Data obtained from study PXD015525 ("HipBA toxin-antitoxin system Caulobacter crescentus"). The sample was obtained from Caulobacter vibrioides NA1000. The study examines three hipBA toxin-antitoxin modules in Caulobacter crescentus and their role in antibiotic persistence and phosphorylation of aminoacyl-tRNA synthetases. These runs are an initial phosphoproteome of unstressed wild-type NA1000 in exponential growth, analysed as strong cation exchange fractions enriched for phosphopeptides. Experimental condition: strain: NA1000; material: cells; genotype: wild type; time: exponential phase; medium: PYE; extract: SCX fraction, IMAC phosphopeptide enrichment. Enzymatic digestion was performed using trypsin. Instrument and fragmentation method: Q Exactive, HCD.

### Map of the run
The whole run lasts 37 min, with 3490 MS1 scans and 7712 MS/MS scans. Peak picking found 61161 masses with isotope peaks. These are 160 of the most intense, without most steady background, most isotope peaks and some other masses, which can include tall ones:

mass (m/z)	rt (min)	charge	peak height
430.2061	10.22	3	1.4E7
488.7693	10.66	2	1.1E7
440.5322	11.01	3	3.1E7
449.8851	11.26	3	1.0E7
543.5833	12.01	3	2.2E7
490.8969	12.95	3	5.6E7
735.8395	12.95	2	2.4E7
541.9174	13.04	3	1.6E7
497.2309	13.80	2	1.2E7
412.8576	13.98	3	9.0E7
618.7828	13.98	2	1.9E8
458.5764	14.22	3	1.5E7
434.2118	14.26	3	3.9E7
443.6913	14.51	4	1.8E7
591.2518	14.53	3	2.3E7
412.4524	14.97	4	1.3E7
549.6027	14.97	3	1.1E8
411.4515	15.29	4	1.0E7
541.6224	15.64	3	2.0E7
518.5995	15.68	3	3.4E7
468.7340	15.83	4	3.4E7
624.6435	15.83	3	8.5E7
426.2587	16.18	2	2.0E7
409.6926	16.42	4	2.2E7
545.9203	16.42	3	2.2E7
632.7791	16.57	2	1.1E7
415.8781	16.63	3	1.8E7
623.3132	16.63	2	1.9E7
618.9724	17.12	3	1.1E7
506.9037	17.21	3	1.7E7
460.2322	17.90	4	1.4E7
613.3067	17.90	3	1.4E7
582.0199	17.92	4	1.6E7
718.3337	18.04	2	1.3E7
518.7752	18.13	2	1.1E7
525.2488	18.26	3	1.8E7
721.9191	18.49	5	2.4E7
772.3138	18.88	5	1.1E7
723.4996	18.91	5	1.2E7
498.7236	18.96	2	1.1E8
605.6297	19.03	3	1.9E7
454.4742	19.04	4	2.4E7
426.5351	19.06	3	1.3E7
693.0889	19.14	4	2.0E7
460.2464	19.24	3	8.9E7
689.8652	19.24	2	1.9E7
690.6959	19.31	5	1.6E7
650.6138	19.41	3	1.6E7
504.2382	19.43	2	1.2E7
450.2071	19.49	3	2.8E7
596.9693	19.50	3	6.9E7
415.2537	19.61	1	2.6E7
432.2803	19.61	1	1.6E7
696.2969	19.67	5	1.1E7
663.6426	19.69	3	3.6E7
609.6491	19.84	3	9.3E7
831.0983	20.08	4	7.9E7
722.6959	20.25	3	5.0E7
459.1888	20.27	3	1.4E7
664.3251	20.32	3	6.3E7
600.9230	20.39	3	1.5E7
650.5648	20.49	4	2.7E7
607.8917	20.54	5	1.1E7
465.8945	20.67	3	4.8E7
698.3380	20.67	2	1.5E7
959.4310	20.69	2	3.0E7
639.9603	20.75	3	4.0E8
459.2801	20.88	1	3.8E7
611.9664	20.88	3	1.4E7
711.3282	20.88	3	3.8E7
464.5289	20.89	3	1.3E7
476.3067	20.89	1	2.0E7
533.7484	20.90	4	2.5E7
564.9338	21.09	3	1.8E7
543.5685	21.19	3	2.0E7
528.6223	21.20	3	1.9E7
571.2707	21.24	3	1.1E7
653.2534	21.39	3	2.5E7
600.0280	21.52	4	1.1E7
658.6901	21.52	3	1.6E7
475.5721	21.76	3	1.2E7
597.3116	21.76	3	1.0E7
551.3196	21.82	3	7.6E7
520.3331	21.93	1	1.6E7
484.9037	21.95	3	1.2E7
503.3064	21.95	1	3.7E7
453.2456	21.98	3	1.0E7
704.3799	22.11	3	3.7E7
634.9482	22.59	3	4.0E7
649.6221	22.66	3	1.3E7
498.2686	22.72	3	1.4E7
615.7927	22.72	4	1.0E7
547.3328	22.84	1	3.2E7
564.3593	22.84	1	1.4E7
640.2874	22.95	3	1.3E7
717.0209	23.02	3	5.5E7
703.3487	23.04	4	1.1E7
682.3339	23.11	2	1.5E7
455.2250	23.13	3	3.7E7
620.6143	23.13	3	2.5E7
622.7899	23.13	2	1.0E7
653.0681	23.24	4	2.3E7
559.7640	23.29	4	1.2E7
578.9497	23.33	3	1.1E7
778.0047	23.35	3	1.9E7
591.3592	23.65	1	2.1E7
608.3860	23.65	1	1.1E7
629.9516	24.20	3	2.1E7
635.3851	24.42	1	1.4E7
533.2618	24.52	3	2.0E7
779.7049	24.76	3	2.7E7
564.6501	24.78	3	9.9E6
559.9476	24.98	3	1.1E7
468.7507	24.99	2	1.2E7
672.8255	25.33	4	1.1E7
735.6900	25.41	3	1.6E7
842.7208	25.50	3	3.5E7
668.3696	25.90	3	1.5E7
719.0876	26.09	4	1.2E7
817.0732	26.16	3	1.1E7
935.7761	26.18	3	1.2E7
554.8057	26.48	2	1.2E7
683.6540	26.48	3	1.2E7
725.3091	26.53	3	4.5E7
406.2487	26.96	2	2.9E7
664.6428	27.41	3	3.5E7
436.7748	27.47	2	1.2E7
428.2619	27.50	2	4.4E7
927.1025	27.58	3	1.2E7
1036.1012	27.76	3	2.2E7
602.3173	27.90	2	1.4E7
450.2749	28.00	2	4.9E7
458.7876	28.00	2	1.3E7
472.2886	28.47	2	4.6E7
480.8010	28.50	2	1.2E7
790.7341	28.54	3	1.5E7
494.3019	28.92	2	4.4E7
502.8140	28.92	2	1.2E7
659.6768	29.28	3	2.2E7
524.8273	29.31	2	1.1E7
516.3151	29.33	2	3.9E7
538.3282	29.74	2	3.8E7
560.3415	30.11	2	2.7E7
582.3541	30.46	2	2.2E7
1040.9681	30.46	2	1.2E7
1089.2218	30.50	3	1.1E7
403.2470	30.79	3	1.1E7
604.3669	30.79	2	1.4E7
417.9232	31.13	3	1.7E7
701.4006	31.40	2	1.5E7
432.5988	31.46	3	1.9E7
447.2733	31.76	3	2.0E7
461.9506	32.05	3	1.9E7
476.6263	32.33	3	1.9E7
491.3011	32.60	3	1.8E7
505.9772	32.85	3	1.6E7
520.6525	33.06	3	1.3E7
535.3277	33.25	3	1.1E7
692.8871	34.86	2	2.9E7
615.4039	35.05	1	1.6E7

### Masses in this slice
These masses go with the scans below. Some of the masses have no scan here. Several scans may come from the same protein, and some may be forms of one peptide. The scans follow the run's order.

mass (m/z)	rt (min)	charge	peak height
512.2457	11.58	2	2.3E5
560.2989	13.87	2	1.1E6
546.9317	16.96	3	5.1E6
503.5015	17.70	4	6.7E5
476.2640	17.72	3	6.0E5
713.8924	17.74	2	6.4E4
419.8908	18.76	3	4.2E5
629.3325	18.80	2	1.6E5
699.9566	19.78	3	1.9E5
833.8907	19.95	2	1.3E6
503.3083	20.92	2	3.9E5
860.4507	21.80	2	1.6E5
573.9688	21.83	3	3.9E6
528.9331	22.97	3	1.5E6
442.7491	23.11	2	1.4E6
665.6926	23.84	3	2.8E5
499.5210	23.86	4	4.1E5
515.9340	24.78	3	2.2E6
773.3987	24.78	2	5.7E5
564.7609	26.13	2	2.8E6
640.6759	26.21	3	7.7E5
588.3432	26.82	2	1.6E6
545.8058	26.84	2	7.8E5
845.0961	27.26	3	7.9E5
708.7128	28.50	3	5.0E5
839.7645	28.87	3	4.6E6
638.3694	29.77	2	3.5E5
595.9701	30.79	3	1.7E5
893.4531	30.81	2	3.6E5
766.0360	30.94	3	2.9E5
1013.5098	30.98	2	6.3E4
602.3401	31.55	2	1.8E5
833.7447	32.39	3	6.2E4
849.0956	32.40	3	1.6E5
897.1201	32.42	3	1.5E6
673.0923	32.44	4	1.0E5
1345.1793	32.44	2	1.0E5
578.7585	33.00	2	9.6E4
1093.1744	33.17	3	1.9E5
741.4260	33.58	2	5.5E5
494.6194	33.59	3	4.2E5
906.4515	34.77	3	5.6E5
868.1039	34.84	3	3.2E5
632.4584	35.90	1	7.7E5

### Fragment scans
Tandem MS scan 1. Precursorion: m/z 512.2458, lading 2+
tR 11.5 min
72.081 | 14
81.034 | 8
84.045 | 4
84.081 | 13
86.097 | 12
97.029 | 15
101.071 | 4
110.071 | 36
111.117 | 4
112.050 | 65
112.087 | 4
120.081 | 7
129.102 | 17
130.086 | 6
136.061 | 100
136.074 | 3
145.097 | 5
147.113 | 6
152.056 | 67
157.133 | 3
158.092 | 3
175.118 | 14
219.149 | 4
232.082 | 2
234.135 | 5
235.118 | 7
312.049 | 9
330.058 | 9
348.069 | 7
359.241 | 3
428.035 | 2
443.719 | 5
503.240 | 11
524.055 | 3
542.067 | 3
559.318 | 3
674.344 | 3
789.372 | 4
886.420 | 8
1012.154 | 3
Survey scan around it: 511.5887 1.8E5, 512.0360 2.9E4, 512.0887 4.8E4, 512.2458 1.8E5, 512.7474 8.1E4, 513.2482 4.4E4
Putative peptide: HPDDAEALR - 0.99
Matched peaks: imm. E-H2O 84.045, imm. L/I 86.097, imm. H 110.071, imm. R-NH3 112.087, y1-NH3 158.092, y1 175.118, b2 235.118, y3 359.241, y8++ 443.719, precursor-H2O++ 503.240, y5 559.318, y6 674.344, y7 789.372, y8 886.420

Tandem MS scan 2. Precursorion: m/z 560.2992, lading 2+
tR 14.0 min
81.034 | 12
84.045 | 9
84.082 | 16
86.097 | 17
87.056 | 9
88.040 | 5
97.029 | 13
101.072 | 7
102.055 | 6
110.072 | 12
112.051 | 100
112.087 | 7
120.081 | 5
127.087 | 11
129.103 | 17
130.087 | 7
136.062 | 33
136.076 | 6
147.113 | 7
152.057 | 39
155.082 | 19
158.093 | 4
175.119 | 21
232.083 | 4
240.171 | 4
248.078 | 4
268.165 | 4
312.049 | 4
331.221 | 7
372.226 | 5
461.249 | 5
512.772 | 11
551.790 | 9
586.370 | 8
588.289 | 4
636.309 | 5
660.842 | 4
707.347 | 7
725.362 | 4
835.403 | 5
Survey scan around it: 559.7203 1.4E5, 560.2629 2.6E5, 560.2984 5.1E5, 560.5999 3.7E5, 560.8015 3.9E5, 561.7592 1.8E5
Putative peptide: GPIQYTERR - 0.65 or none of these - 0.35
Matched peaks: imm. E-H2O 84.045, imm. L/I 86.097, imm. Q 101.072, imm. E 102.055, imm. R-NH3 112.087, a2 127.087, imm. Y 136.076, b2 155.082, y1-NH3 158.093, y1 175.119, a3 240.171, b3 268.165, y2 331.221, precursor-NH3++ 551.790, y5-NH3 707.347, y6-NH3 835.403

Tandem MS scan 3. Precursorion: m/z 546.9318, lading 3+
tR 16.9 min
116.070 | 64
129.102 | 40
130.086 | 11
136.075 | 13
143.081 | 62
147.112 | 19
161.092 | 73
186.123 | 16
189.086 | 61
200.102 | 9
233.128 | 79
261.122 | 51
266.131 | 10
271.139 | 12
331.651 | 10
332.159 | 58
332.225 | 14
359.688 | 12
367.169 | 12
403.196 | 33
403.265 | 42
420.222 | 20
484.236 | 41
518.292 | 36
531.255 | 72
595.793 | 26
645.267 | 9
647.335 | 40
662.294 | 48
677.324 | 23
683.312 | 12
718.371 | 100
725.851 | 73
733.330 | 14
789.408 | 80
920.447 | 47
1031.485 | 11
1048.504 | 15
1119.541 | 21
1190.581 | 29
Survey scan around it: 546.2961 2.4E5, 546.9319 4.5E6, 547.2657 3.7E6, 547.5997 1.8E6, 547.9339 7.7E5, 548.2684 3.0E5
Putative peptide: STPYAAQMAAEDAGKK - 0.99
Matched peaks: y1-H2O 129.102, y1-NH3 130.086, imm. Y 136.075, int. AA 143.081, y1 147.112, a2 161.092, int. GK 186.123, b2 189.086, int. AQ 200.102, int. PY-CO 233.128, int. PY 261.122, int. AAQ 271.139, int. PYA 332.159, y3 332.225, y7++ 359.688, int. PYAA 403.196, y4 403.265, y14+++ 484.236, y5 518.292, int. PYAAQ 531.255, y12++ 595.793, y6 647.335, int. PYAAQM 662.294, y13++ 677.324, y7 718.371, y14++ 725.851, y8 789.408, y9 920.447, y10-NH3 1031.485, y10 1048.504, y11 1119.541, y12 1190.581

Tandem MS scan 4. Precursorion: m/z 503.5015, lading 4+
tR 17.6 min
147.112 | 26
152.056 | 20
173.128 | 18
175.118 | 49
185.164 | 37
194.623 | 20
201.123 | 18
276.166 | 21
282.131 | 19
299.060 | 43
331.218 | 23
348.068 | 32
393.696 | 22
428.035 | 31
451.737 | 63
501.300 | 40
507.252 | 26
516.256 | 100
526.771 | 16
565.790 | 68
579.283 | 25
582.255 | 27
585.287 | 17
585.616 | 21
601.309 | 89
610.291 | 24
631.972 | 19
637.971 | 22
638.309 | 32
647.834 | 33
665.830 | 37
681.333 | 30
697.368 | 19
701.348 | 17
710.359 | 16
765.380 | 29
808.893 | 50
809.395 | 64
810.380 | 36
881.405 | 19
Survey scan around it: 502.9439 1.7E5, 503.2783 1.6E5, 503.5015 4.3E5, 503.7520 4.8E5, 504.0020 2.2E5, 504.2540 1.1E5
Putative peptide: VTGHSGAAEAVEAEELERR - 0.99
Matched peaks: a2 173.128, y1 175.118, b2 201.123, y2 331.218, y7++ 451.737, y8-H2O++ 507.252, y8++ 516.256, y9++ 565.790, y16+++ 585.287, y16+++ isotope 585.616, y10++ 601.309, b7 610.291, y18+++ 637.971, y18+++ isotope 638.309, y11++ 665.830, b8 681.333, y12++ 701.348, y14++ 765.380, y15++ 808.893, y15++ isotope 809.395, b10 881.405

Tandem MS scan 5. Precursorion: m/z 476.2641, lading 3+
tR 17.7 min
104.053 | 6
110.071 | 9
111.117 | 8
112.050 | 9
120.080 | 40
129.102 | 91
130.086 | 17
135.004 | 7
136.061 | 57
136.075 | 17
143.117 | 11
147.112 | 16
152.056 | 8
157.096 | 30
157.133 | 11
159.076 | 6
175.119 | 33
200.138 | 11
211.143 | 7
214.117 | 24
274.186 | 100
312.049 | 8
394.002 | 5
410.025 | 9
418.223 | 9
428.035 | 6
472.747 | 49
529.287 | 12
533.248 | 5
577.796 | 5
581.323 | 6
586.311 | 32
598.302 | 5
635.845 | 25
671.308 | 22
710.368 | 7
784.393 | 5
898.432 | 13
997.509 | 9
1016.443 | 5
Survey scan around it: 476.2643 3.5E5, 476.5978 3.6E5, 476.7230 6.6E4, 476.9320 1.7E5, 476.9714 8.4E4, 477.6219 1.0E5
Putative peptide: GVVNLPSGTGRDVR - 0.90
Matched peaks: a2 129.102, b2 157.096, int. GT 159.076, y1 175.119, int. LP 211.143, int. VN 214.117, y2 274.186, y9++ 472.747, y10++ 529.287, y11-NH3++ 577.796, y11++ 586.311, y12++ 635.845

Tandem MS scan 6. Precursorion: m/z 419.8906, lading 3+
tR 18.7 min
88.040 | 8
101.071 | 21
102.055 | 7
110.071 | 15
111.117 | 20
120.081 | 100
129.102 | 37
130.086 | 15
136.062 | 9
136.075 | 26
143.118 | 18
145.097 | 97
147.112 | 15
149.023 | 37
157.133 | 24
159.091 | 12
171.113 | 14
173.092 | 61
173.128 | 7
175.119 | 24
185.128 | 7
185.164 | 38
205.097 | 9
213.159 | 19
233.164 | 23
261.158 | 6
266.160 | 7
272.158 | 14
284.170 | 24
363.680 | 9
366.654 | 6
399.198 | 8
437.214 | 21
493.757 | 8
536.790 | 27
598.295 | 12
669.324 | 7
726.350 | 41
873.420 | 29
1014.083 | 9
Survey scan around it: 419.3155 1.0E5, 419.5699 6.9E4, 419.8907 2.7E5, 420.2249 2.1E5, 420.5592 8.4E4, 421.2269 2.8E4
Putative peptide: TAVLFGAAQDHK - 0.99
Matched peaks: imm. D 88.040, imm. Q 101.071, imm. H 110.071, imm. F 120.081, y1-H2O 129.102, y1-NH3 130.086, int. AV-CO 143.118, a2 145.097, y1 147.112, int. AV 171.113, b2 173.092, int. VL-CO 185.164, int. FG 205.097, int. VL 213.159, int. LF-CO 233.164, int. LF 261.158, y2-H2O 266.160, b3 272.158, y2 284.170, y7++ 363.680, y3 399.198, y8++ 437.214, y9++ 493.757, y5 598.295, y6 669.324, y7 726.350, y8 873.420

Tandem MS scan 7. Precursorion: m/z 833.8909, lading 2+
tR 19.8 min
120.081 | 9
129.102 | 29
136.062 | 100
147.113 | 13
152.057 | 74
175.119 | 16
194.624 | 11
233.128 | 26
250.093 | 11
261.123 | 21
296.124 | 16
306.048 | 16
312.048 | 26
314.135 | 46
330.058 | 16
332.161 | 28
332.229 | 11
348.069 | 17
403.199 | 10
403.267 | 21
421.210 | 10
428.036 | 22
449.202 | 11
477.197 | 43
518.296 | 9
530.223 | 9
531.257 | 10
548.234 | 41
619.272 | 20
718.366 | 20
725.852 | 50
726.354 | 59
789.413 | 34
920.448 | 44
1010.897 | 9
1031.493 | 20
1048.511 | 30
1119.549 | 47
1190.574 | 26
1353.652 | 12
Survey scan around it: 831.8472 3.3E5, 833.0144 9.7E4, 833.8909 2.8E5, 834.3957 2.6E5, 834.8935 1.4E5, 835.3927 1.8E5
Against scan 3, the neutral mass is about 27.99 Da heavier. Shared peaks include scan 3's y5, y7, y8, y9, y10, y11, y12 and y14++.
Putative peptide: [Formyl]-STPYAAQMAAEDAGKK - 0.90
Matched peaks: y1-H2O 129.102, y1 147.113, int. PY-CO 233.128, int. PY 261.123, b3-H2O 296.124, b3 314.135, int. PYA 332.161, y3 332.229, int. PYAA 403.199, y4 403.267, a4 449.202, b4 477.197, y5 518.296, b5-H2O 530.223, int. PYAAQ 531.257, b5 548.234, b6 619.272, y7 718.366, y14++ 725.852, y14++ isotope 726.354, y8 789.413, y9 920.448, y10-NH3 1031.493, y10 1048.511, y11 1119.549, y12 1190.574, y13 1353.652

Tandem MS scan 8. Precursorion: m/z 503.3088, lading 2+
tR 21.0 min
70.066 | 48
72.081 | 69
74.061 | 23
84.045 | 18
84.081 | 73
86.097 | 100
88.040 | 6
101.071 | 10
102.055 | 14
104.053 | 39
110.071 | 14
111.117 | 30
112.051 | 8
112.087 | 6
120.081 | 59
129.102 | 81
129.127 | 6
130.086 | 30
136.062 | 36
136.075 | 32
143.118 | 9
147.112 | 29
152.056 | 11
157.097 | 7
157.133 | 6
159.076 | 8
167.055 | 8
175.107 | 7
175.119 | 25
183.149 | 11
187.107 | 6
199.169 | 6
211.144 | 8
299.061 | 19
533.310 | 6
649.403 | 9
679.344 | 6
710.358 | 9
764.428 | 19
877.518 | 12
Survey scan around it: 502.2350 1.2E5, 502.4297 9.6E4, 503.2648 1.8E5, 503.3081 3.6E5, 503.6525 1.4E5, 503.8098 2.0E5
Putative peptide: KLDVYLVR - 0.99
Matched peaks: imm. V 72.081, imm. K-NH3 84.081, imm. L/I 86.097, imm. D 88.040, imm. R-NH3 112.087, imm. Y 136.075, y1 175.119, y4-NH3 533.310, y5 649.403, y6 764.428, y7 877.518

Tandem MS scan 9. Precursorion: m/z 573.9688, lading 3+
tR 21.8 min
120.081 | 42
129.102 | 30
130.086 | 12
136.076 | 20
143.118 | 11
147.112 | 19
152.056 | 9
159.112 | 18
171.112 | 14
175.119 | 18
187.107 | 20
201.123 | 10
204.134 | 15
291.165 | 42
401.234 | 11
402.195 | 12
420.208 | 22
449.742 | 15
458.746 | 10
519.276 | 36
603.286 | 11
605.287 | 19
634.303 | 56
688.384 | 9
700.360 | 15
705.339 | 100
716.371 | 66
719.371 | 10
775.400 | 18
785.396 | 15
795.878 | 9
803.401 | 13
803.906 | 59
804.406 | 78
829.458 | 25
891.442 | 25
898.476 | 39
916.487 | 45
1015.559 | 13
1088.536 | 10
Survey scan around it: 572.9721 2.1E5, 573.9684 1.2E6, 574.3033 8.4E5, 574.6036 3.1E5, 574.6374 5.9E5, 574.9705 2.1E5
Putative peptide: IGYRPEISVADVESGK - 0.99
Matched peaks: y1-H2O 129.102, y1-NH3 130.086, imm. Y 136.076, a2 143.118, y1 147.112, b2 171.112, y2-NH3 187.107, int. IS 201.123, y2 204.134, y3 291.165, y4-H2O 402.195, y4 420.208, b8-H2O++ 449.742, b8++ 458.746, y5 519.276, y6 634.303, y7 705.339, b6 716.371, y14++ 775.400, y15++ 803.906, y8 804.406, b7 829.458, y9 891.442, b8-H2O 898.476, b8 916.487, b9 1015.559

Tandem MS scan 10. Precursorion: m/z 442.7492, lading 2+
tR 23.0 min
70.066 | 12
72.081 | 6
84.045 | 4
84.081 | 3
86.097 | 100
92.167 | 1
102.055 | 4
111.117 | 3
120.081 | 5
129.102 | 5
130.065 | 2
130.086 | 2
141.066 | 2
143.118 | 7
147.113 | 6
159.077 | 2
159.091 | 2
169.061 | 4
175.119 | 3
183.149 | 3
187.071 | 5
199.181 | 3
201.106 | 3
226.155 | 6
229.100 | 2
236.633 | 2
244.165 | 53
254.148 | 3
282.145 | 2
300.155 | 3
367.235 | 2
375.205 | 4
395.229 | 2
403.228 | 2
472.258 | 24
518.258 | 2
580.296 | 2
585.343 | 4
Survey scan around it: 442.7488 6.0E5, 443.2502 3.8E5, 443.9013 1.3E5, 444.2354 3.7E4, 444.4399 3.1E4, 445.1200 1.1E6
Putative peptide: EGLLPMPK - 0.99
Matched peaks: imm. P 70.066, imm. E-H2O 84.045, imm. K-NH3 84.081, imm. L/I 86.097, a1 102.055, y1-H2O 129.102, y1-NH3 130.086, y1 147.113, a2 159.077, b2-H2O 169.061, b2 187.071, int. PM-CO 201.106, y2-H2O 226.155, int. PM 229.100, y4++ 236.633, y2 244.165, b3-H2O 282.145, b3 300.155, y3 375.205, b4-H2O 395.229, y4 472.258, y5 585.343

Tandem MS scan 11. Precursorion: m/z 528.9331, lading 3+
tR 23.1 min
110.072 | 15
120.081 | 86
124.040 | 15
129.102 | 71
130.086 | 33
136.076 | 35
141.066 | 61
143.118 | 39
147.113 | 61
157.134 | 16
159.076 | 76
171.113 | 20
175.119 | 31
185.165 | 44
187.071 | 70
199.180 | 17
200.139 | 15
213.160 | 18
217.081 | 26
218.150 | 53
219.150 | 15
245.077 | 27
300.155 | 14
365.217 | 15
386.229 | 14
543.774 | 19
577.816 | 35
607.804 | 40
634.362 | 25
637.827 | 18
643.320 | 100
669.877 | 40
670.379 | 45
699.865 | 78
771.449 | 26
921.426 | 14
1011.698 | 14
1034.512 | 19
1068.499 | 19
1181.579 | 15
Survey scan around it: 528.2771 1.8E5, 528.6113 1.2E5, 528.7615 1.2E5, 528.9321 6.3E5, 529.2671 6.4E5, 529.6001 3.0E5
Putative peptide: GELAQYREMAAFAK - 0.99
Matched peaks: imm. F 120.081, y1-H2O 129.102, y1-NH3 130.086, imm. Y 136.076, y1 147.113, a2 159.076, b2 187.071, y2-H2O 200.139, y2 218.150, b3 300.155, y3 365.217, y9++ 543.774, y10++ 607.804, y11++ 643.320, y12++ 699.865

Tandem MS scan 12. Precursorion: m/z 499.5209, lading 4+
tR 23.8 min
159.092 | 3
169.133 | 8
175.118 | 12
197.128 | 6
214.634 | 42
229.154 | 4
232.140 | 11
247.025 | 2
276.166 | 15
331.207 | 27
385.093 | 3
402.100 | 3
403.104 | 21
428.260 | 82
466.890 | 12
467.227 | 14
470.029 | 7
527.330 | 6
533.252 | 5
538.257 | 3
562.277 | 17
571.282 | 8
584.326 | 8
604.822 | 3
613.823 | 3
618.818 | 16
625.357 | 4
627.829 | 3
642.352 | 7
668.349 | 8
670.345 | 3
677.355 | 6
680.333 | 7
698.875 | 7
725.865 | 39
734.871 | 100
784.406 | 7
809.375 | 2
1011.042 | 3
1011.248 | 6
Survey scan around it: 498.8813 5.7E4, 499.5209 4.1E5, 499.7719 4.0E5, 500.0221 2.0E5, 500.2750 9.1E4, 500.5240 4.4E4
Putative peptide: EGDEVRRLGEIVDVPVGR - 0.90
Matched peaks: int. VP-CO 169.133, y1 175.118, int. VP 197.128, y4++ 214.634, y2 232.140, y3 331.207, y4 428.260, y5 527.330, b10-H2O++ 562.277, b10++ 571.282, b11-H2O++ 618.818, b11++ 627.829, y6 642.352, b12-H2O++ 668.349, b12++ 677.355, b13-H2O++ 725.865, b13++ 734.871, b14++ 784.406

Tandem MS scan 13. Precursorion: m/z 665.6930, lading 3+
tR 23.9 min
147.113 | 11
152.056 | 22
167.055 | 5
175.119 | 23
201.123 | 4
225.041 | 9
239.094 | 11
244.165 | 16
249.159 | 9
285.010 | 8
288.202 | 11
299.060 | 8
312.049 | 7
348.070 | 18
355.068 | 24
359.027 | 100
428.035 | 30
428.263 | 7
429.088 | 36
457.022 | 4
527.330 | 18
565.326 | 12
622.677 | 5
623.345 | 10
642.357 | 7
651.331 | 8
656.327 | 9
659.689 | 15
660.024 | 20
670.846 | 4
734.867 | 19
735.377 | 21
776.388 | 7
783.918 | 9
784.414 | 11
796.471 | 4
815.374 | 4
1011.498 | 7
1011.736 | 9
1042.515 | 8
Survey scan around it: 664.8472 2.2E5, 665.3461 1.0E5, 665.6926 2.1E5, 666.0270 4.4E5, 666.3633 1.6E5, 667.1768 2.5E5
Same neutral mass as scan 12, in a different charge state and at about the same time. Shared peaks include that scan's b13++, b14++, y1, y4, y5 and y6.
Putative peptide: EGDEVRRLGEIVDVPVGR - 0.60 or none of these - 0.40
Matched peaks: y1 175.119, y4 428.263, y5 527.330, y15+++ 565.326, y17+++ 622.677, y6 642.357, precursor-H2O+++ 659.689, precursor-NH3+++ 660.024, b13++ 734.867, b14++ 784.414

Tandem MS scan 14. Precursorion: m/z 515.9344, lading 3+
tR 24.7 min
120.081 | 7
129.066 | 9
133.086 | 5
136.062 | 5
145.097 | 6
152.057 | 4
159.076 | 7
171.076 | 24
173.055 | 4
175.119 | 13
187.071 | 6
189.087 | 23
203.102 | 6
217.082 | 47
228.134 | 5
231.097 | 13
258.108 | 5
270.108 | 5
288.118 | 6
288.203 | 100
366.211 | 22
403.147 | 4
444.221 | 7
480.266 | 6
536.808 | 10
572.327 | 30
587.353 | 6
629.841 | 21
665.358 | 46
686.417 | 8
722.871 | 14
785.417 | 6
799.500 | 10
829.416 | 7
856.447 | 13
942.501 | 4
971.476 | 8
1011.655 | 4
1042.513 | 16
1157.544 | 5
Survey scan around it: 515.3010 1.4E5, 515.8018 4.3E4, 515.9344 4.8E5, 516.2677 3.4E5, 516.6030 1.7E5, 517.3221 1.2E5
Putative peptide: TDADALLDTARDLR - 0.99
Matched peaks: int. DA-CO 159.076, y1 175.119, int. DA 187.071, a2 189.087, b2 217.082, int. ADA 258.108, b3-H2O 270.108, b3 288.118, y2 288.203, y6++ 366.211, b4 403.147, int. DTAR 444.221, y8++ 480.266, y9++ 536.808, y10++ 572.327, y11++ 629.841, y12++ 665.358, y13++ 722.871, y7-NH3 829.416, y8-NH3 942.501

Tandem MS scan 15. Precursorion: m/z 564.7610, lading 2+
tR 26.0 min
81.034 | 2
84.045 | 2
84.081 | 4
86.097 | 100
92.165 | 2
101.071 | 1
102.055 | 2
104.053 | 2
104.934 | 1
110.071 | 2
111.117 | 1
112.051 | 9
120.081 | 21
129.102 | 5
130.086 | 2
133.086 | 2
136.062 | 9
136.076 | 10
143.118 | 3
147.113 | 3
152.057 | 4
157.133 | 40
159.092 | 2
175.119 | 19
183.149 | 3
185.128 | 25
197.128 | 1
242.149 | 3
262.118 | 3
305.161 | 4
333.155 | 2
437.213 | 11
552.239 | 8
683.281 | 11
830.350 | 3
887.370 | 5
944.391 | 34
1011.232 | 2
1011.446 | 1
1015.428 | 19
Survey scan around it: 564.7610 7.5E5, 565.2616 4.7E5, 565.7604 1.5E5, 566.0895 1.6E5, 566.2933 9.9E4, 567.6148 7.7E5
Putative peptide: IAGGFMDFDR - 0.99
Matched peaks: imm. L/I 86.097, imm. M 104.053, imm. F 120.081, a2 157.133, y1 175.119, b2 185.128, b3 242.149, int. GGF 262.118, int. AGGF 333.155, y3 437.213, y4 552.239, y5 683.281, y6 830.350, y7 887.370, y8 944.391, y9 1015.428

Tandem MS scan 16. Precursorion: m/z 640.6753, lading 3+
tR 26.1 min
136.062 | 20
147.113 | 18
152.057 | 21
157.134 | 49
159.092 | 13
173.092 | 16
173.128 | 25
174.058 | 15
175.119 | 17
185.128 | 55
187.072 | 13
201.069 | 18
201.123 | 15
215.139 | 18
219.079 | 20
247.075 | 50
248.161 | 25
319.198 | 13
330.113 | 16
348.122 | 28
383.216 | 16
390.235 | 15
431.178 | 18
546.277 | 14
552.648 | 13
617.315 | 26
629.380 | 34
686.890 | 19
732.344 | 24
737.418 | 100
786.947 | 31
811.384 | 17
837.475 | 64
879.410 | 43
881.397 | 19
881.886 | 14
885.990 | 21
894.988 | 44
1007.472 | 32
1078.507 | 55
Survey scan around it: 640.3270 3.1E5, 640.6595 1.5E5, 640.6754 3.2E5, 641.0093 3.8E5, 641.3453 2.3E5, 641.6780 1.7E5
Putative peptide: MDTVTDLSLREIGVAATK - 0.99
Matched peaks: y1 147.113, int. AT 173.092, int. TV-CO 173.128, int. TV 201.123, a2 219.079, b2 247.075, y2 248.161, y3 319.198, b3-H2O 330.113, b3 348.122, y4 390.235, y12++ 629.380, y13++ 686.890, y14++ 737.418, y15++ 786.947, y16++ 837.475, y17-H2O++ 885.990, y17++ 894.988

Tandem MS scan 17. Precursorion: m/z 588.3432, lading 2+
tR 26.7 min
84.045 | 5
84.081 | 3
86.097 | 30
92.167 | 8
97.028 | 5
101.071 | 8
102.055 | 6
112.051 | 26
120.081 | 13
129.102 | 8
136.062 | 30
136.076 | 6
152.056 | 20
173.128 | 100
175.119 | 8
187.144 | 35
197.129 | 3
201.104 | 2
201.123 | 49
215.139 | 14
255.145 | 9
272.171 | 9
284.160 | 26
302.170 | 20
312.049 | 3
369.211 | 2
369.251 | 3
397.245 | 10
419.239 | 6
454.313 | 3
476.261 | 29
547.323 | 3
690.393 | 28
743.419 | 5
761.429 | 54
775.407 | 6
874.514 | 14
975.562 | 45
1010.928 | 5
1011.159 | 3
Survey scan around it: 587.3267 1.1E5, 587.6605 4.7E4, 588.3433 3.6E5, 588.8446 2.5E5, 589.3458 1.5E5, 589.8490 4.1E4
Putative peptide: TVTIATLGFPR - 0.99
Matched peaks: imm. L/I 86.097, imm. F 120.081, a2 173.128, y1 175.119, int. TI-CO 187.144, int. TI-H2O 197.129, b2 201.123, int. TI 215.139, y2-NH3 255.145, y2 272.171, b3-H2O 284.160, b3 302.170, b4-H2O 397.245, y3 419.239, y4 476.261, y6 690.393, y7-H2O 743.419, y7 761.429, y8 874.514, y9 975.562

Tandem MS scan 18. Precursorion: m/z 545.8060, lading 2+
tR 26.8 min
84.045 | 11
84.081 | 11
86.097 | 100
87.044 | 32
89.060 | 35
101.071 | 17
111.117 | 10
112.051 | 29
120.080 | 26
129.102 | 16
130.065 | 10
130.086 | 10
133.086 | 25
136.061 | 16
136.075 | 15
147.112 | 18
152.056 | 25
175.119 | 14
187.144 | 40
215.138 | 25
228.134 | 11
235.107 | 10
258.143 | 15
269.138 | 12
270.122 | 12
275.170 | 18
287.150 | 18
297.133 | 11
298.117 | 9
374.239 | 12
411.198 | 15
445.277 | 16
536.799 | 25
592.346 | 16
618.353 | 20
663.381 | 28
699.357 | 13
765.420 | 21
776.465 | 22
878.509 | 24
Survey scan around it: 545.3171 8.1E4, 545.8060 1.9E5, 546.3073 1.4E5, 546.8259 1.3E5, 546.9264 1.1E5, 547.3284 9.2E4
Putative peptide: QWLAFAVQK - 0.99
Matched peaks: imm. Q-NH3 84.045, imm. K-NH3 84.081, imm. L/I 86.097, a1 101.071, imm. F 120.080, y1-H2O 129.102, y1-NH3 130.086, y1 147.112, int. VQ 228.134, y2-NH3 258.143, y2 275.170, a2 287.150, b2-H2O 297.133, b2-NH3 298.117, y3 374.239, b3-NH3 411.198, y4 445.277, precursor-H2O++ 536.799, y5 592.346, y6 663.381, b6-H2O 699.357, y7 776.465

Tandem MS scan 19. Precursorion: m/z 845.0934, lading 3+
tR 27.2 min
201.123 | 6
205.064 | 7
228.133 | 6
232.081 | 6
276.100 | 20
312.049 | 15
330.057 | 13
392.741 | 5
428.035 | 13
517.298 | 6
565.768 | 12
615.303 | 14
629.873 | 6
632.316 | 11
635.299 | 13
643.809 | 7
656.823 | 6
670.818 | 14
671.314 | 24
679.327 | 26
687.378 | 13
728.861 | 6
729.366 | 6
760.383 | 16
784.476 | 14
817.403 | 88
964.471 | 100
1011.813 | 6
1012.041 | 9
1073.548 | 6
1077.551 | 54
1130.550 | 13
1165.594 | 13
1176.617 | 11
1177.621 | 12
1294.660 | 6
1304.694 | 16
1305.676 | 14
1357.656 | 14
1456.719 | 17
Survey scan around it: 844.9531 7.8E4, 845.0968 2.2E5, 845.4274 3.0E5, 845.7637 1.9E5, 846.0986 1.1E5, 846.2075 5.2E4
Putative peptide: GM[Oxidation]ALNLERDNVGAVIFGQDQEIK - 0.99
Matched peaks: b2 205.064, int. LN 228.133, b3 276.100, y4 517.298, b10++ 565.768, b11++ 615.303, y5 632.316, b12-NH3++ 635.299, b12++ 643.809, b13-NH3++ 670.818, b13++ 679.327, b14++ 728.861, b14++ isotope 729.366, y6 760.383, y7 817.403, y8 964.471, y9 1077.551, b11-CH4SO 1165.594, y10 1176.617, y10 isotope 1177.621, y12 1304.694, b13 1357.656, b14 1456.719

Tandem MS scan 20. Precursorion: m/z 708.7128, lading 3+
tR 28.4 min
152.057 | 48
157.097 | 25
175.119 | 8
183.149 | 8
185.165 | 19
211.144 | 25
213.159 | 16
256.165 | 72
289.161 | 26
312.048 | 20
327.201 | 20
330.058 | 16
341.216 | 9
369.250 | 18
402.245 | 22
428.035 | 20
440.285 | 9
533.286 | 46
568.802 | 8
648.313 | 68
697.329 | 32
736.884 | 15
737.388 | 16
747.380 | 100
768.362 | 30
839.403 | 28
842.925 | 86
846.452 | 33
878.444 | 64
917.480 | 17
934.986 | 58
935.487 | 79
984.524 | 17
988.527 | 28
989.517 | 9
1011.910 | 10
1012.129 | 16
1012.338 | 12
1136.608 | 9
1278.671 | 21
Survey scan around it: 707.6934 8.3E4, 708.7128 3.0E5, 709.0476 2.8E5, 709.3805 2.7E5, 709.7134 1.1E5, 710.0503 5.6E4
Putative peptide: GVVIAPDRAAADAAVVDMLGGR - 0.99
Matched peaks: b2 157.097, y1 175.119, int. VI-CO 185.165, int. VI 213.159, b3 256.165, y3 289.161, int. AAVV 341.216, b4 369.250, y4 402.245, b5 440.285, y5 533.286, b12++ 568.802, y6 648.313, y15++ 736.884, y15++ isotope 737.388, y7 747.380, y17++ 842.925, y8 846.452, y18++ 878.444, y9 917.480, y19++ 934.986, y19++ isotope 935.487, y20++ 984.524, y10 988.527, b12 1136.608, b14 1278.671

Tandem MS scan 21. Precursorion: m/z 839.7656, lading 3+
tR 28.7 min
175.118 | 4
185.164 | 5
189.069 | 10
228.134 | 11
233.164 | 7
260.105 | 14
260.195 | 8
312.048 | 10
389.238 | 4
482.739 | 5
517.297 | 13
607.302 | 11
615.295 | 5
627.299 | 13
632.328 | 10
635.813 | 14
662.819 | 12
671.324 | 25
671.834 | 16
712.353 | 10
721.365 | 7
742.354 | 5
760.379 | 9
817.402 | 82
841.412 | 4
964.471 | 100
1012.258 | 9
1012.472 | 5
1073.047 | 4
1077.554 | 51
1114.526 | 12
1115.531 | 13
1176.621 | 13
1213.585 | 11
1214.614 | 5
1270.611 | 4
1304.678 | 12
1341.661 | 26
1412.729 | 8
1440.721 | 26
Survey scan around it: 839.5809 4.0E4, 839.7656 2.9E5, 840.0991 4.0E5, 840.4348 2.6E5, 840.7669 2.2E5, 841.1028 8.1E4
Relative to scan 19, the neutral mass is about 15.98 Da lighter. The peaks in common include that scan's y4, y5, y6, y7, y8, y9, y10 and y12. Shifted by that mass, divided by the ion's charge: scan 19's b11++ to 607.302, b12++ to 635.813, b13 to 1341.661, b13++ to 671.324, b14 to 1440.721.
Putative peptide: GMALNLERDNVGAVIFGQDQEIK - 0.99
Matched peaks: b2 189.069, int. LN 228.134, b3 260.105, y2 260.195, y3 389.238, y8++ 482.739, y4 517.297, b11++ 607.302, y5-NH3 615.295, b12-NH3++ 627.299, y5 632.328, b12++ 635.813, b13-NH3++ 662.819, b13++ 671.324, b14-NH3++ 712.353, y6 760.379, y7 817.402, y8 964.471, y19++ 1073.047, y9 1077.554, b10 1114.526, b10 isotope 1115.531, y10 1176.621, b11 1213.585, b12 1270.611, y12 1304.678, b13 1341.661, a14 1412.729, b14 1440.721

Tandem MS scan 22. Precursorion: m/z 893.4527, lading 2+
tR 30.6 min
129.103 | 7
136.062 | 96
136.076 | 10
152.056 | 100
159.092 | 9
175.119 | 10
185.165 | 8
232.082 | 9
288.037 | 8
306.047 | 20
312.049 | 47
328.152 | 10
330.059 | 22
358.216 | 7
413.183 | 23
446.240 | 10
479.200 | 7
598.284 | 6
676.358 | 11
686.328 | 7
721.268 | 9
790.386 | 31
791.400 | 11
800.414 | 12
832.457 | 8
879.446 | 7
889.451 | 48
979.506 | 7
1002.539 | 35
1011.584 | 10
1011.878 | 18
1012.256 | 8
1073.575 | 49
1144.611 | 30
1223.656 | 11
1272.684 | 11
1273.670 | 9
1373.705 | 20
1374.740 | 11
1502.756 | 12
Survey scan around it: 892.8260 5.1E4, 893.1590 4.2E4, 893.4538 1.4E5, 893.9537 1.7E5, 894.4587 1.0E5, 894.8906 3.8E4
Putative peptide: WPETQAAIVNMVEAAR - 0.99
Matched peaks: imm. W 159.092, y1 175.119, int. PET 328.152, b3 413.183, y4 446.240, int. PETQAA 598.284, y7 790.386, y15-H2O++ 791.400, y15++ 800.414, b8-H2O 879.446, y8 889.451, b9-NH3 979.506, y9 1002.539, y10 1073.575, y11 1144.611, y12 1272.684, y13 1373.705, y14 1502.756

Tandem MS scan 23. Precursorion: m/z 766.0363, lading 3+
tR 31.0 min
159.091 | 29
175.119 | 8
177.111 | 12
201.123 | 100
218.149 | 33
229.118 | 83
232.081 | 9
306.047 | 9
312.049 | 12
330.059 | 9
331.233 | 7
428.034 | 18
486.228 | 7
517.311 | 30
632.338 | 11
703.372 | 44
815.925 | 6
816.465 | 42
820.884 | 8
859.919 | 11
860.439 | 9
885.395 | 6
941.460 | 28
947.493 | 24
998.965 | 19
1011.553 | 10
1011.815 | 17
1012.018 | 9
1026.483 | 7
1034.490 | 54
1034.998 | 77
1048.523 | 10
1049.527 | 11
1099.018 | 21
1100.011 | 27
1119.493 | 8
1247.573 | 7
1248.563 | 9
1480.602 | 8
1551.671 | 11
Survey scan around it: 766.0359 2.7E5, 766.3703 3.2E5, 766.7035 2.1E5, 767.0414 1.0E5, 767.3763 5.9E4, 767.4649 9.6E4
Putative peptide: VEADYGDRAAAETMLADWIAK - 0.99
Matched peaks: imm. W 159.091, a2 201.123, y2 218.149, b2 229.118, y3 331.233, y4 517.311, y5 632.338, y6 703.372, y7 816.465, y16++ 859.919, y17++ 941.460, y8 947.493, y18++ 998.965, y19++ 1034.490, y19++ isotope 1034.998, y20++ 1099.018, b11 1119.493, b12 1248.563

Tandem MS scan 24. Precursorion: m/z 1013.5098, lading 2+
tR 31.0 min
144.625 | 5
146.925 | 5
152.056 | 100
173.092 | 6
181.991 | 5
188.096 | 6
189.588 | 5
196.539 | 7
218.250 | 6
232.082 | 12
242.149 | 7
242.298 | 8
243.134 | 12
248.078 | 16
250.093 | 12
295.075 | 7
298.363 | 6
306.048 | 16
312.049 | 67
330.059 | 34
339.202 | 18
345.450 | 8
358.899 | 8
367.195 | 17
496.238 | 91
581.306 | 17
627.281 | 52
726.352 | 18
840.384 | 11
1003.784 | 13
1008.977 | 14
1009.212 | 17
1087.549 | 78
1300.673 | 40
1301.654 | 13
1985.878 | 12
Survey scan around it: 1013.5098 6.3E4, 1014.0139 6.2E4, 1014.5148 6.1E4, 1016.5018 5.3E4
Putative peptide: [Gln->pyro-Glu]-QAALEMVGGVPVFYPEAHK - 0.90
Matched peaks: int. LE 243.134, a4 339.202, b4 367.195, b5 496.238, y5 581.306, b6 627.281, b7 726.352, b9 840.384, y9 1087.549, y12 1300.673

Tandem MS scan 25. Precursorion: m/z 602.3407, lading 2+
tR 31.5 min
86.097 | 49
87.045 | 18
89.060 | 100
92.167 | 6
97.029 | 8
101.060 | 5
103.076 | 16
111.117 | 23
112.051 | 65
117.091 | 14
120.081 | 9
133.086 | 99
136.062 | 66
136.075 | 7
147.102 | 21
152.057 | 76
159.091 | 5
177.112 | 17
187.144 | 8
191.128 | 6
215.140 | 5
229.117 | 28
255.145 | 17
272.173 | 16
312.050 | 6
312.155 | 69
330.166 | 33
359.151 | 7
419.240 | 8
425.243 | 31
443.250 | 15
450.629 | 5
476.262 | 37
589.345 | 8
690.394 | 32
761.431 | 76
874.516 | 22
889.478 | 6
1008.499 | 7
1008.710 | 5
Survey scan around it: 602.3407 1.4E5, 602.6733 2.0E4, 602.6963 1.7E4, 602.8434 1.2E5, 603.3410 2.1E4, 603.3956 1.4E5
Relative to scan 17, this peptide measures about 27.99 Da heavier. The peaks in common include that scan's y2, y3, y4, y6, y7 and y8. Shifted by that mass: that scan's b2 to 229.117, b3 to 330.166.
Putative peptide: [Formyl]-TVTIATLGFPR - 0.90
Matched peaks: imm. L/I 86.097, imm. F 120.081, int. TI-CO 187.144, int. TI 215.140, b2 229.117, y2-NH3 255.145, y2 272.173, b3-H2O 312.155, b3 330.166, y3 419.240, b4-H2O 425.243, b4 443.250, y4 476.262, y5 589.345, y6 690.394, y7 761.431, y8 874.516

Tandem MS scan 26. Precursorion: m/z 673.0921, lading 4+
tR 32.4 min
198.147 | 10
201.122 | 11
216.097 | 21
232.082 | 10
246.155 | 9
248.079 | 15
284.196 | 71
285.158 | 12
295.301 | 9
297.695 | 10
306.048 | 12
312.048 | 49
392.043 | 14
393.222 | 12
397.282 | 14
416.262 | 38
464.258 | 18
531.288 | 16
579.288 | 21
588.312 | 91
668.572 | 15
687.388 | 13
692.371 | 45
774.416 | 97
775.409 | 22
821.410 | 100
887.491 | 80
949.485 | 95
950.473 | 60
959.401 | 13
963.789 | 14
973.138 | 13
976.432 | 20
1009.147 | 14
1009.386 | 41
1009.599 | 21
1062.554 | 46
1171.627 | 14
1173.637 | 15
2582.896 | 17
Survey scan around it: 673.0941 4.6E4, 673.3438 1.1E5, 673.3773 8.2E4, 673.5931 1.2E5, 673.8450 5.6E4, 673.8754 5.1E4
Putative peptide: SQIANFGEEAAVSDVGQVLSVGDGIAR - 0.90
Matched peaks: b2 216.097, y2 246.155, int. VGQ 285.158, y4 416.262, y5 531.288, y6 588.312, y7 687.388, y8 774.416, y9 887.491, b9-NH3 959.401, b9 976.432, y12 1171.627

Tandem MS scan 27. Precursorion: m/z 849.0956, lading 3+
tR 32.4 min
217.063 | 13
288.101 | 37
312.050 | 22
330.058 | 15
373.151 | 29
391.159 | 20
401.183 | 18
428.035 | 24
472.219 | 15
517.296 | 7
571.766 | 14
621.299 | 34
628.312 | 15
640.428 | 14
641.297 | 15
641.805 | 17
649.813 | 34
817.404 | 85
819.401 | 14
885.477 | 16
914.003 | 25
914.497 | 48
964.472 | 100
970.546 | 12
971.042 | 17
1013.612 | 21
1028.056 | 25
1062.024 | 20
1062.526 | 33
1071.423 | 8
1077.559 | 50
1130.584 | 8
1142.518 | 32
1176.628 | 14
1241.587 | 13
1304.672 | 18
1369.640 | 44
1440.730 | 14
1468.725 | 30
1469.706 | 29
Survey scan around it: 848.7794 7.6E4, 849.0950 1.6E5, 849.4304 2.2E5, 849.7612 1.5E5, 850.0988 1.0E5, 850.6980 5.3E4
Relative to scan 21, the neutral mass is about 27.99 Da heavier. Shared peaks include that scan's y4, y7, y8, y9, y10 and y12. Moved by the same mass, divided by the ion's charge: that scan's b2 to 217.063, b3 to 288.101, b10 to 1142.518, b11 to 1241.587, b11++ to 621.299.
Putative peptide: [Formyl]-GMALNLERDNVGAVIFGQDQEIK - 0.85 or none of these - 0.15
Matched peaks: b2 217.063, b3 288.101, b4 401.183, y4 517.296, b10++ 571.766, b11++ 621.299, b6 628.312, b12-NH3++ 641.297, b12-NH3++ isotope 641.805, b12++ 649.813, y7 817.404, y8 964.472, y9 1077.559, b10 1142.518, y10 1176.628, b11 1241.587, y12 1304.672, b13 1369.640, a14 1440.730, b14 1468.725

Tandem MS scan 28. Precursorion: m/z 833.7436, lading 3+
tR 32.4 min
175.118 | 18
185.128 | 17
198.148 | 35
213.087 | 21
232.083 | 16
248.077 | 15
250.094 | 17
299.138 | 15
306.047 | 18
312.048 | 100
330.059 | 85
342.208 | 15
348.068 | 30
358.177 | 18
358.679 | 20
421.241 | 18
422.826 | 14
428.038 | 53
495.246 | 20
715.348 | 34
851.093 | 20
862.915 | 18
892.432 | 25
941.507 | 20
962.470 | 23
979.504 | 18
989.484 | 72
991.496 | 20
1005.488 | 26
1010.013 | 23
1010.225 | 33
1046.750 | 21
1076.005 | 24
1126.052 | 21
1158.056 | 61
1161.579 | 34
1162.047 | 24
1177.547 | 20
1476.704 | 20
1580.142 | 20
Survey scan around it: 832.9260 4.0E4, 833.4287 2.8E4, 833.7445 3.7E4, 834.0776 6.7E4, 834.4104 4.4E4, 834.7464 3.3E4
Putative peptide: IAGGFM[Oxidation]DFDRVIATPDMMALVGR - 0.60 or none of these - 0.40
Matched peaks: y1 175.118, b2 185.128, y9++ 495.246, y8 892.432, y9 989.484, b20-H2O++ 1076.005, y21-CH4SO++ 1126.052, y21++ 1158.056, y11 1161.579

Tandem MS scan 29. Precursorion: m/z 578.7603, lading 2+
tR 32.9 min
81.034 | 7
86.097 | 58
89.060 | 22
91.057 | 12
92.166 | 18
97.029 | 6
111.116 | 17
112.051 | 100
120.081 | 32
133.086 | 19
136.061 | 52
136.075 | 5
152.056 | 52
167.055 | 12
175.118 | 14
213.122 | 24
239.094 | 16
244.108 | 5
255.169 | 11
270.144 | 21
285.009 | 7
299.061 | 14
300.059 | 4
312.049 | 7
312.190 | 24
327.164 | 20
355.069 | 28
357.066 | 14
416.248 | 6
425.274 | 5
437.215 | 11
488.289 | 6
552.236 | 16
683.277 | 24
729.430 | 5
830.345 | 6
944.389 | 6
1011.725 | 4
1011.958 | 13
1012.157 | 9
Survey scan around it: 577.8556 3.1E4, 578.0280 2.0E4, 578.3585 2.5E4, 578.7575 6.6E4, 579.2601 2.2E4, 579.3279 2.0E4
Relative to scan 15, the neutral mass is about 28.00 Da heavier. Shared peaks include that scan's y1, y3, y4, y5, y6 and y8. Shifted by that mass: scan 15's b2 to 213.122, b3 to 270.144.
Putative peptide: [Formyl]-IAGGFMDFDR - 0.90
Matched peaks: imm. L/I 86.097, imm. F 120.081, y1 175.118, b2 213.122, b3 270.144, b4 327.164, y3 437.215, y4 552.236, y5 683.277, y6 830.345, y8 944.389

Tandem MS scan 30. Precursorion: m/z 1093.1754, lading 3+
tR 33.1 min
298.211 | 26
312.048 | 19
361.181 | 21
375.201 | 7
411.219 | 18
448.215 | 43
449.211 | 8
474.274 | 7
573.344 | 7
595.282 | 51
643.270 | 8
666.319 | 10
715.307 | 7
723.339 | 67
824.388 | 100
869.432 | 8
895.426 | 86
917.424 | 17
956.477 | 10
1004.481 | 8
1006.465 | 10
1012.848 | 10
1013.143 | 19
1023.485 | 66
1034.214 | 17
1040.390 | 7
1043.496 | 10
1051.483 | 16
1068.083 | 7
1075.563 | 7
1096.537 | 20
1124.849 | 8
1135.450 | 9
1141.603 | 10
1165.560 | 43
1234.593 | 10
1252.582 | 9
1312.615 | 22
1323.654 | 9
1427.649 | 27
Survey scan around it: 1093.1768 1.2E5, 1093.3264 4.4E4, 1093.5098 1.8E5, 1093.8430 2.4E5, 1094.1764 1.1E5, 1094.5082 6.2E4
Putative peptide: VVVFQGDGDSFTAGNDLQDFAAQATGAFSGER - 0.99
Matched peaks: b3 298.211, y3 361.181, int. VFQ 375.201, y4 448.215, int. VVFQ 474.274, b5 573.344, y5 595.282, y6 666.319, y7 723.339, y8 824.388, y9 895.426, b9 917.424, y10-NH3 1006.465, y10 1023.485, y12 1165.560, b12 1252.582, y13 1312.615, y14 1427.649

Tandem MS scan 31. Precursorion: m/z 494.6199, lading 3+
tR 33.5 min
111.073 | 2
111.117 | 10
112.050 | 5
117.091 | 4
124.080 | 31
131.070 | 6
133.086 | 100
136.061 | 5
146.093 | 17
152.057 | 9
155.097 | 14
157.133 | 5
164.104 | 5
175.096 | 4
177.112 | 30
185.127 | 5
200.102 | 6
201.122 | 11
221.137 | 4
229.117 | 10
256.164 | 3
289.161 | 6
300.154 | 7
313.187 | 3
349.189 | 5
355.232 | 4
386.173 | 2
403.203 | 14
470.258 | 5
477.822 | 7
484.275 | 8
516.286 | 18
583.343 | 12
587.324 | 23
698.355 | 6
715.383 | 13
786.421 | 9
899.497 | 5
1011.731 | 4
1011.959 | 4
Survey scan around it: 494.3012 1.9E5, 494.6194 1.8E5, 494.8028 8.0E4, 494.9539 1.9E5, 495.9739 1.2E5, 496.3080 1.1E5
Putative peptide: VEALAVLAQALNGGR - 0.99
Matched peaks: a2 201.122, b2 229.117, int. ALA 256.164, y3 289.161, b3 300.154, int. LAQ 313.187, int. ALAV 355.232, y4-NH3 386.173, y4 403.203, b5 484.275, y5 516.286, b6 583.343, y6 587.324, y7-NH3 698.355, y7 715.383, y8 786.421, y9 899.497

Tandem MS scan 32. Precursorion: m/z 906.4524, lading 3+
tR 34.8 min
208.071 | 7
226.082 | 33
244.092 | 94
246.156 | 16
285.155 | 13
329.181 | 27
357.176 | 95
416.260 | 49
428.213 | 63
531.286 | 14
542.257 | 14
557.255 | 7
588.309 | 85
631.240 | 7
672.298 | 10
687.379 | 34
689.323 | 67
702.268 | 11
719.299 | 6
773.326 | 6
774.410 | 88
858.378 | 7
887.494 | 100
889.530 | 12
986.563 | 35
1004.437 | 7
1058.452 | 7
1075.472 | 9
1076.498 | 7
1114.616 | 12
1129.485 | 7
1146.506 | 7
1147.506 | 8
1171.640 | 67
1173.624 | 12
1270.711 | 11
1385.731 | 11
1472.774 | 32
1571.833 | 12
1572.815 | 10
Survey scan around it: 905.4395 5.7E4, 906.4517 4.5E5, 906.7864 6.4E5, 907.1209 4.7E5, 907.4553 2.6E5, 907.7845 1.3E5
Against scan 26, this peptide measures about 28.00 Da heavier. Shared peaks include that scan's y2, y4, y5, y6, y7, y8, y9 and y12. Moved by the same mass: that scan's b2 to 244.092, b9 to 1004.437.
Putative peptide: [Formyl]-SQIANFGEEAAVSDVGQVLSVGDGIAR - 0.90
Matched peaks: b2-H2O 226.082, b2 244.092, y2 246.156, int. VGQ 285.155, a3 329.181, b3 357.176, y4 416.260, b4 428.213, y5 531.286, b5 542.257, y6 588.309, b6-NH3 672.298, y7 687.379, b6 689.323, y8 774.410, y9 887.494, y10 986.563, b9 1004.437, b10-NH3 1058.452, b10 1075.472, y11 1114.616, b11-NH3 1129.485, b11 1146.506, b11 isotope 1147.506, y12 1171.640, y13 1270.711, y14 1385.731, y15 1472.774, y16 1571.833

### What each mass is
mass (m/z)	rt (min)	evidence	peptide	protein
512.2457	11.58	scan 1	HPDDAEALR	MA superfamily peptidase (A0A0H3C5N3)
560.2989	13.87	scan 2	GPIQYTERR (uncertain)	atpA, if the peptide is right
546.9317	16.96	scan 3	STPYAAQMAAEDAGKK	rpsK
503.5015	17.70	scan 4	VTGHSGAAEAVEAEELERR	Ferrous iron transport protein A (A0A0H3C4I3)
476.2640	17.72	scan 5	GVVNLPSGTGRDVR	rplA
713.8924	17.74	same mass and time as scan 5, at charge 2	GVVNLPSGTGRDVR	rplA
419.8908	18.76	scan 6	TAVLFGAAQDHK	purD
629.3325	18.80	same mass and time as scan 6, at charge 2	TAVLFGAAQDHK	purD
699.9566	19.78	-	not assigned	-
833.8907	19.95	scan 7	[Formyl]-STPYAAQMAAEDAGKK	rpsK
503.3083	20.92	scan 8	KLDVYLVR	MA superfamily peptidase (A0A0H3C5N3)
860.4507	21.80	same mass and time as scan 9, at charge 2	IGYRPEISVADVESGK	Zinc dependent phospholipase C/S1-P1 nuclease-family protein (A0A0H3C6P5)
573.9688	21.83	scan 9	IGYRPEISVADVESGK	Zinc dependent phospholipase C/S1-P1 nuclease-family protein (A0A0H3C6P5)
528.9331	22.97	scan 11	GELAQYREMAAFAK	atpA
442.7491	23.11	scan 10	EGLLPMPK	rpsU
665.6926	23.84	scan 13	EGDEVRRLGEIVDVPVGR (uncertain)	atpA, if the peptide is right
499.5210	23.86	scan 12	EGDEVRRLGEIVDVPVGR	atpA
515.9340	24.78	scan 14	TDADALLDTARDLR	metE
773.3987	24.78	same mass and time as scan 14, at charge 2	TDADALLDTARDLR	metE
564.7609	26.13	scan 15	IAGGFMDFDR	rplA
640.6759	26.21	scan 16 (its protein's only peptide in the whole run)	MDTVTDLSLREIGVAATK	CCNA_01221 (rests on one peptide)
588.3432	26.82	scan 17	TVTIATLGFPR	metE
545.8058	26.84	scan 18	QWLAFAVQK	metE
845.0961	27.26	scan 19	GM[Oxidation]ALNLERDNVGAVIFGQDQEIK	atpA
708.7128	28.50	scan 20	GVVIAPDRAAADAAVVDMLGGR	purD
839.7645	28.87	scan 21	GMALNLERDNVGAVIFGQDQEIK	atpA
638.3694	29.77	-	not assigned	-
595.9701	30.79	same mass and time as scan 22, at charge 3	WPETQAAIVNMVEAAR	metE
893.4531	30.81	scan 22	WPETQAAIVNMVEAAR	metE
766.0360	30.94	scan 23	VEADYGDRAAAETMLADWIAK	MA superfamily peptidase (A0A0H3C5N3)
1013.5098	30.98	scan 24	[Gln->pyro-Glu]-QAALEMVGGVPVFYPEAHK	DUF2987 domain-containing protein (A0A0H3C8T8)
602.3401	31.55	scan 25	[Formyl]-TVTIATLGFPR	metE
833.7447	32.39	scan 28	IAGGFM[Oxidation]DFDRVIATPDMMALVGR (uncertain)	rplA, if the peptide is right
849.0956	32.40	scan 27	[Formyl]-GMALNLERDNVGAVIFGQDQEIK	atpA
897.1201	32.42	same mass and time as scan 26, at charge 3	SQIANFGEEAAVSDVGQVLSVGDGIAR	atpA
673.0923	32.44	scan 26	SQIANFGEEAAVSDVGQVLSVGDGIAR	atpA
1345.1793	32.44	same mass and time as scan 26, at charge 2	SQIANFGEEAAVSDVGQVLSVGDGIAR	atpA
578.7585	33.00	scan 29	[Formyl]-IAGGFMDFDR	rplA
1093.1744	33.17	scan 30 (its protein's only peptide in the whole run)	VVVFQGDGDSFTAGNDLQDFAAQATGAFSGER	Enoyl-CoA hydratase (A0A0H3C585) (rests on one peptide)
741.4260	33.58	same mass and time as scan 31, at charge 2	VEALAVLAQALNGGR	metE
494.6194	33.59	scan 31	VEALAVLAQALNGGR	metE
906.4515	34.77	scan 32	[Formyl]-SQIANFGEEAAVSDVGQVLSVGDGIAR	atpA
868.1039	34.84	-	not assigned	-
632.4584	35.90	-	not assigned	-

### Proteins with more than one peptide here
- Scans 1, 8 and 23: 3 peptides of MA superfamily peptidase (CCNA_01121, A0A0H3C5N3). These scans cover residues 83-90 and 342-371 of its 504 residues.
- Scans 5, 15 and 29: 2 peptides of Large ribosomal subunit protein uL1 (rplA, B8H0P3). These scans cover residues 59-72 and 102-111 of its 229 residues. Scan 28 may belong here too.
- Scans 6 and 20: 2 peptides of Phosphoribosylamine--glycine ligase (purD, Q9ABD2). These scans cover residues 155-176 and 205-216 of its 427 residues.
- Scans 11, 12, 19, 21, 26, 27 and 32: 4 peptides of ATP synthase subunit alpha (atpA, B8H5I2). These scans cover residues 14-40, 62-102 and 393-406 of its 510 residues. Scans 2 and 13 may belong here too.
- Scans 14, 17, 18, 22, 25 and 31: 5 peptides of 5-methyltetrahydropteroyltriglutamate--homocysteine methyltransferase (metE, Q9AAW1). These scans cover residues 2-12, 31-44, 365-388 and 757-772 of its 777 residues.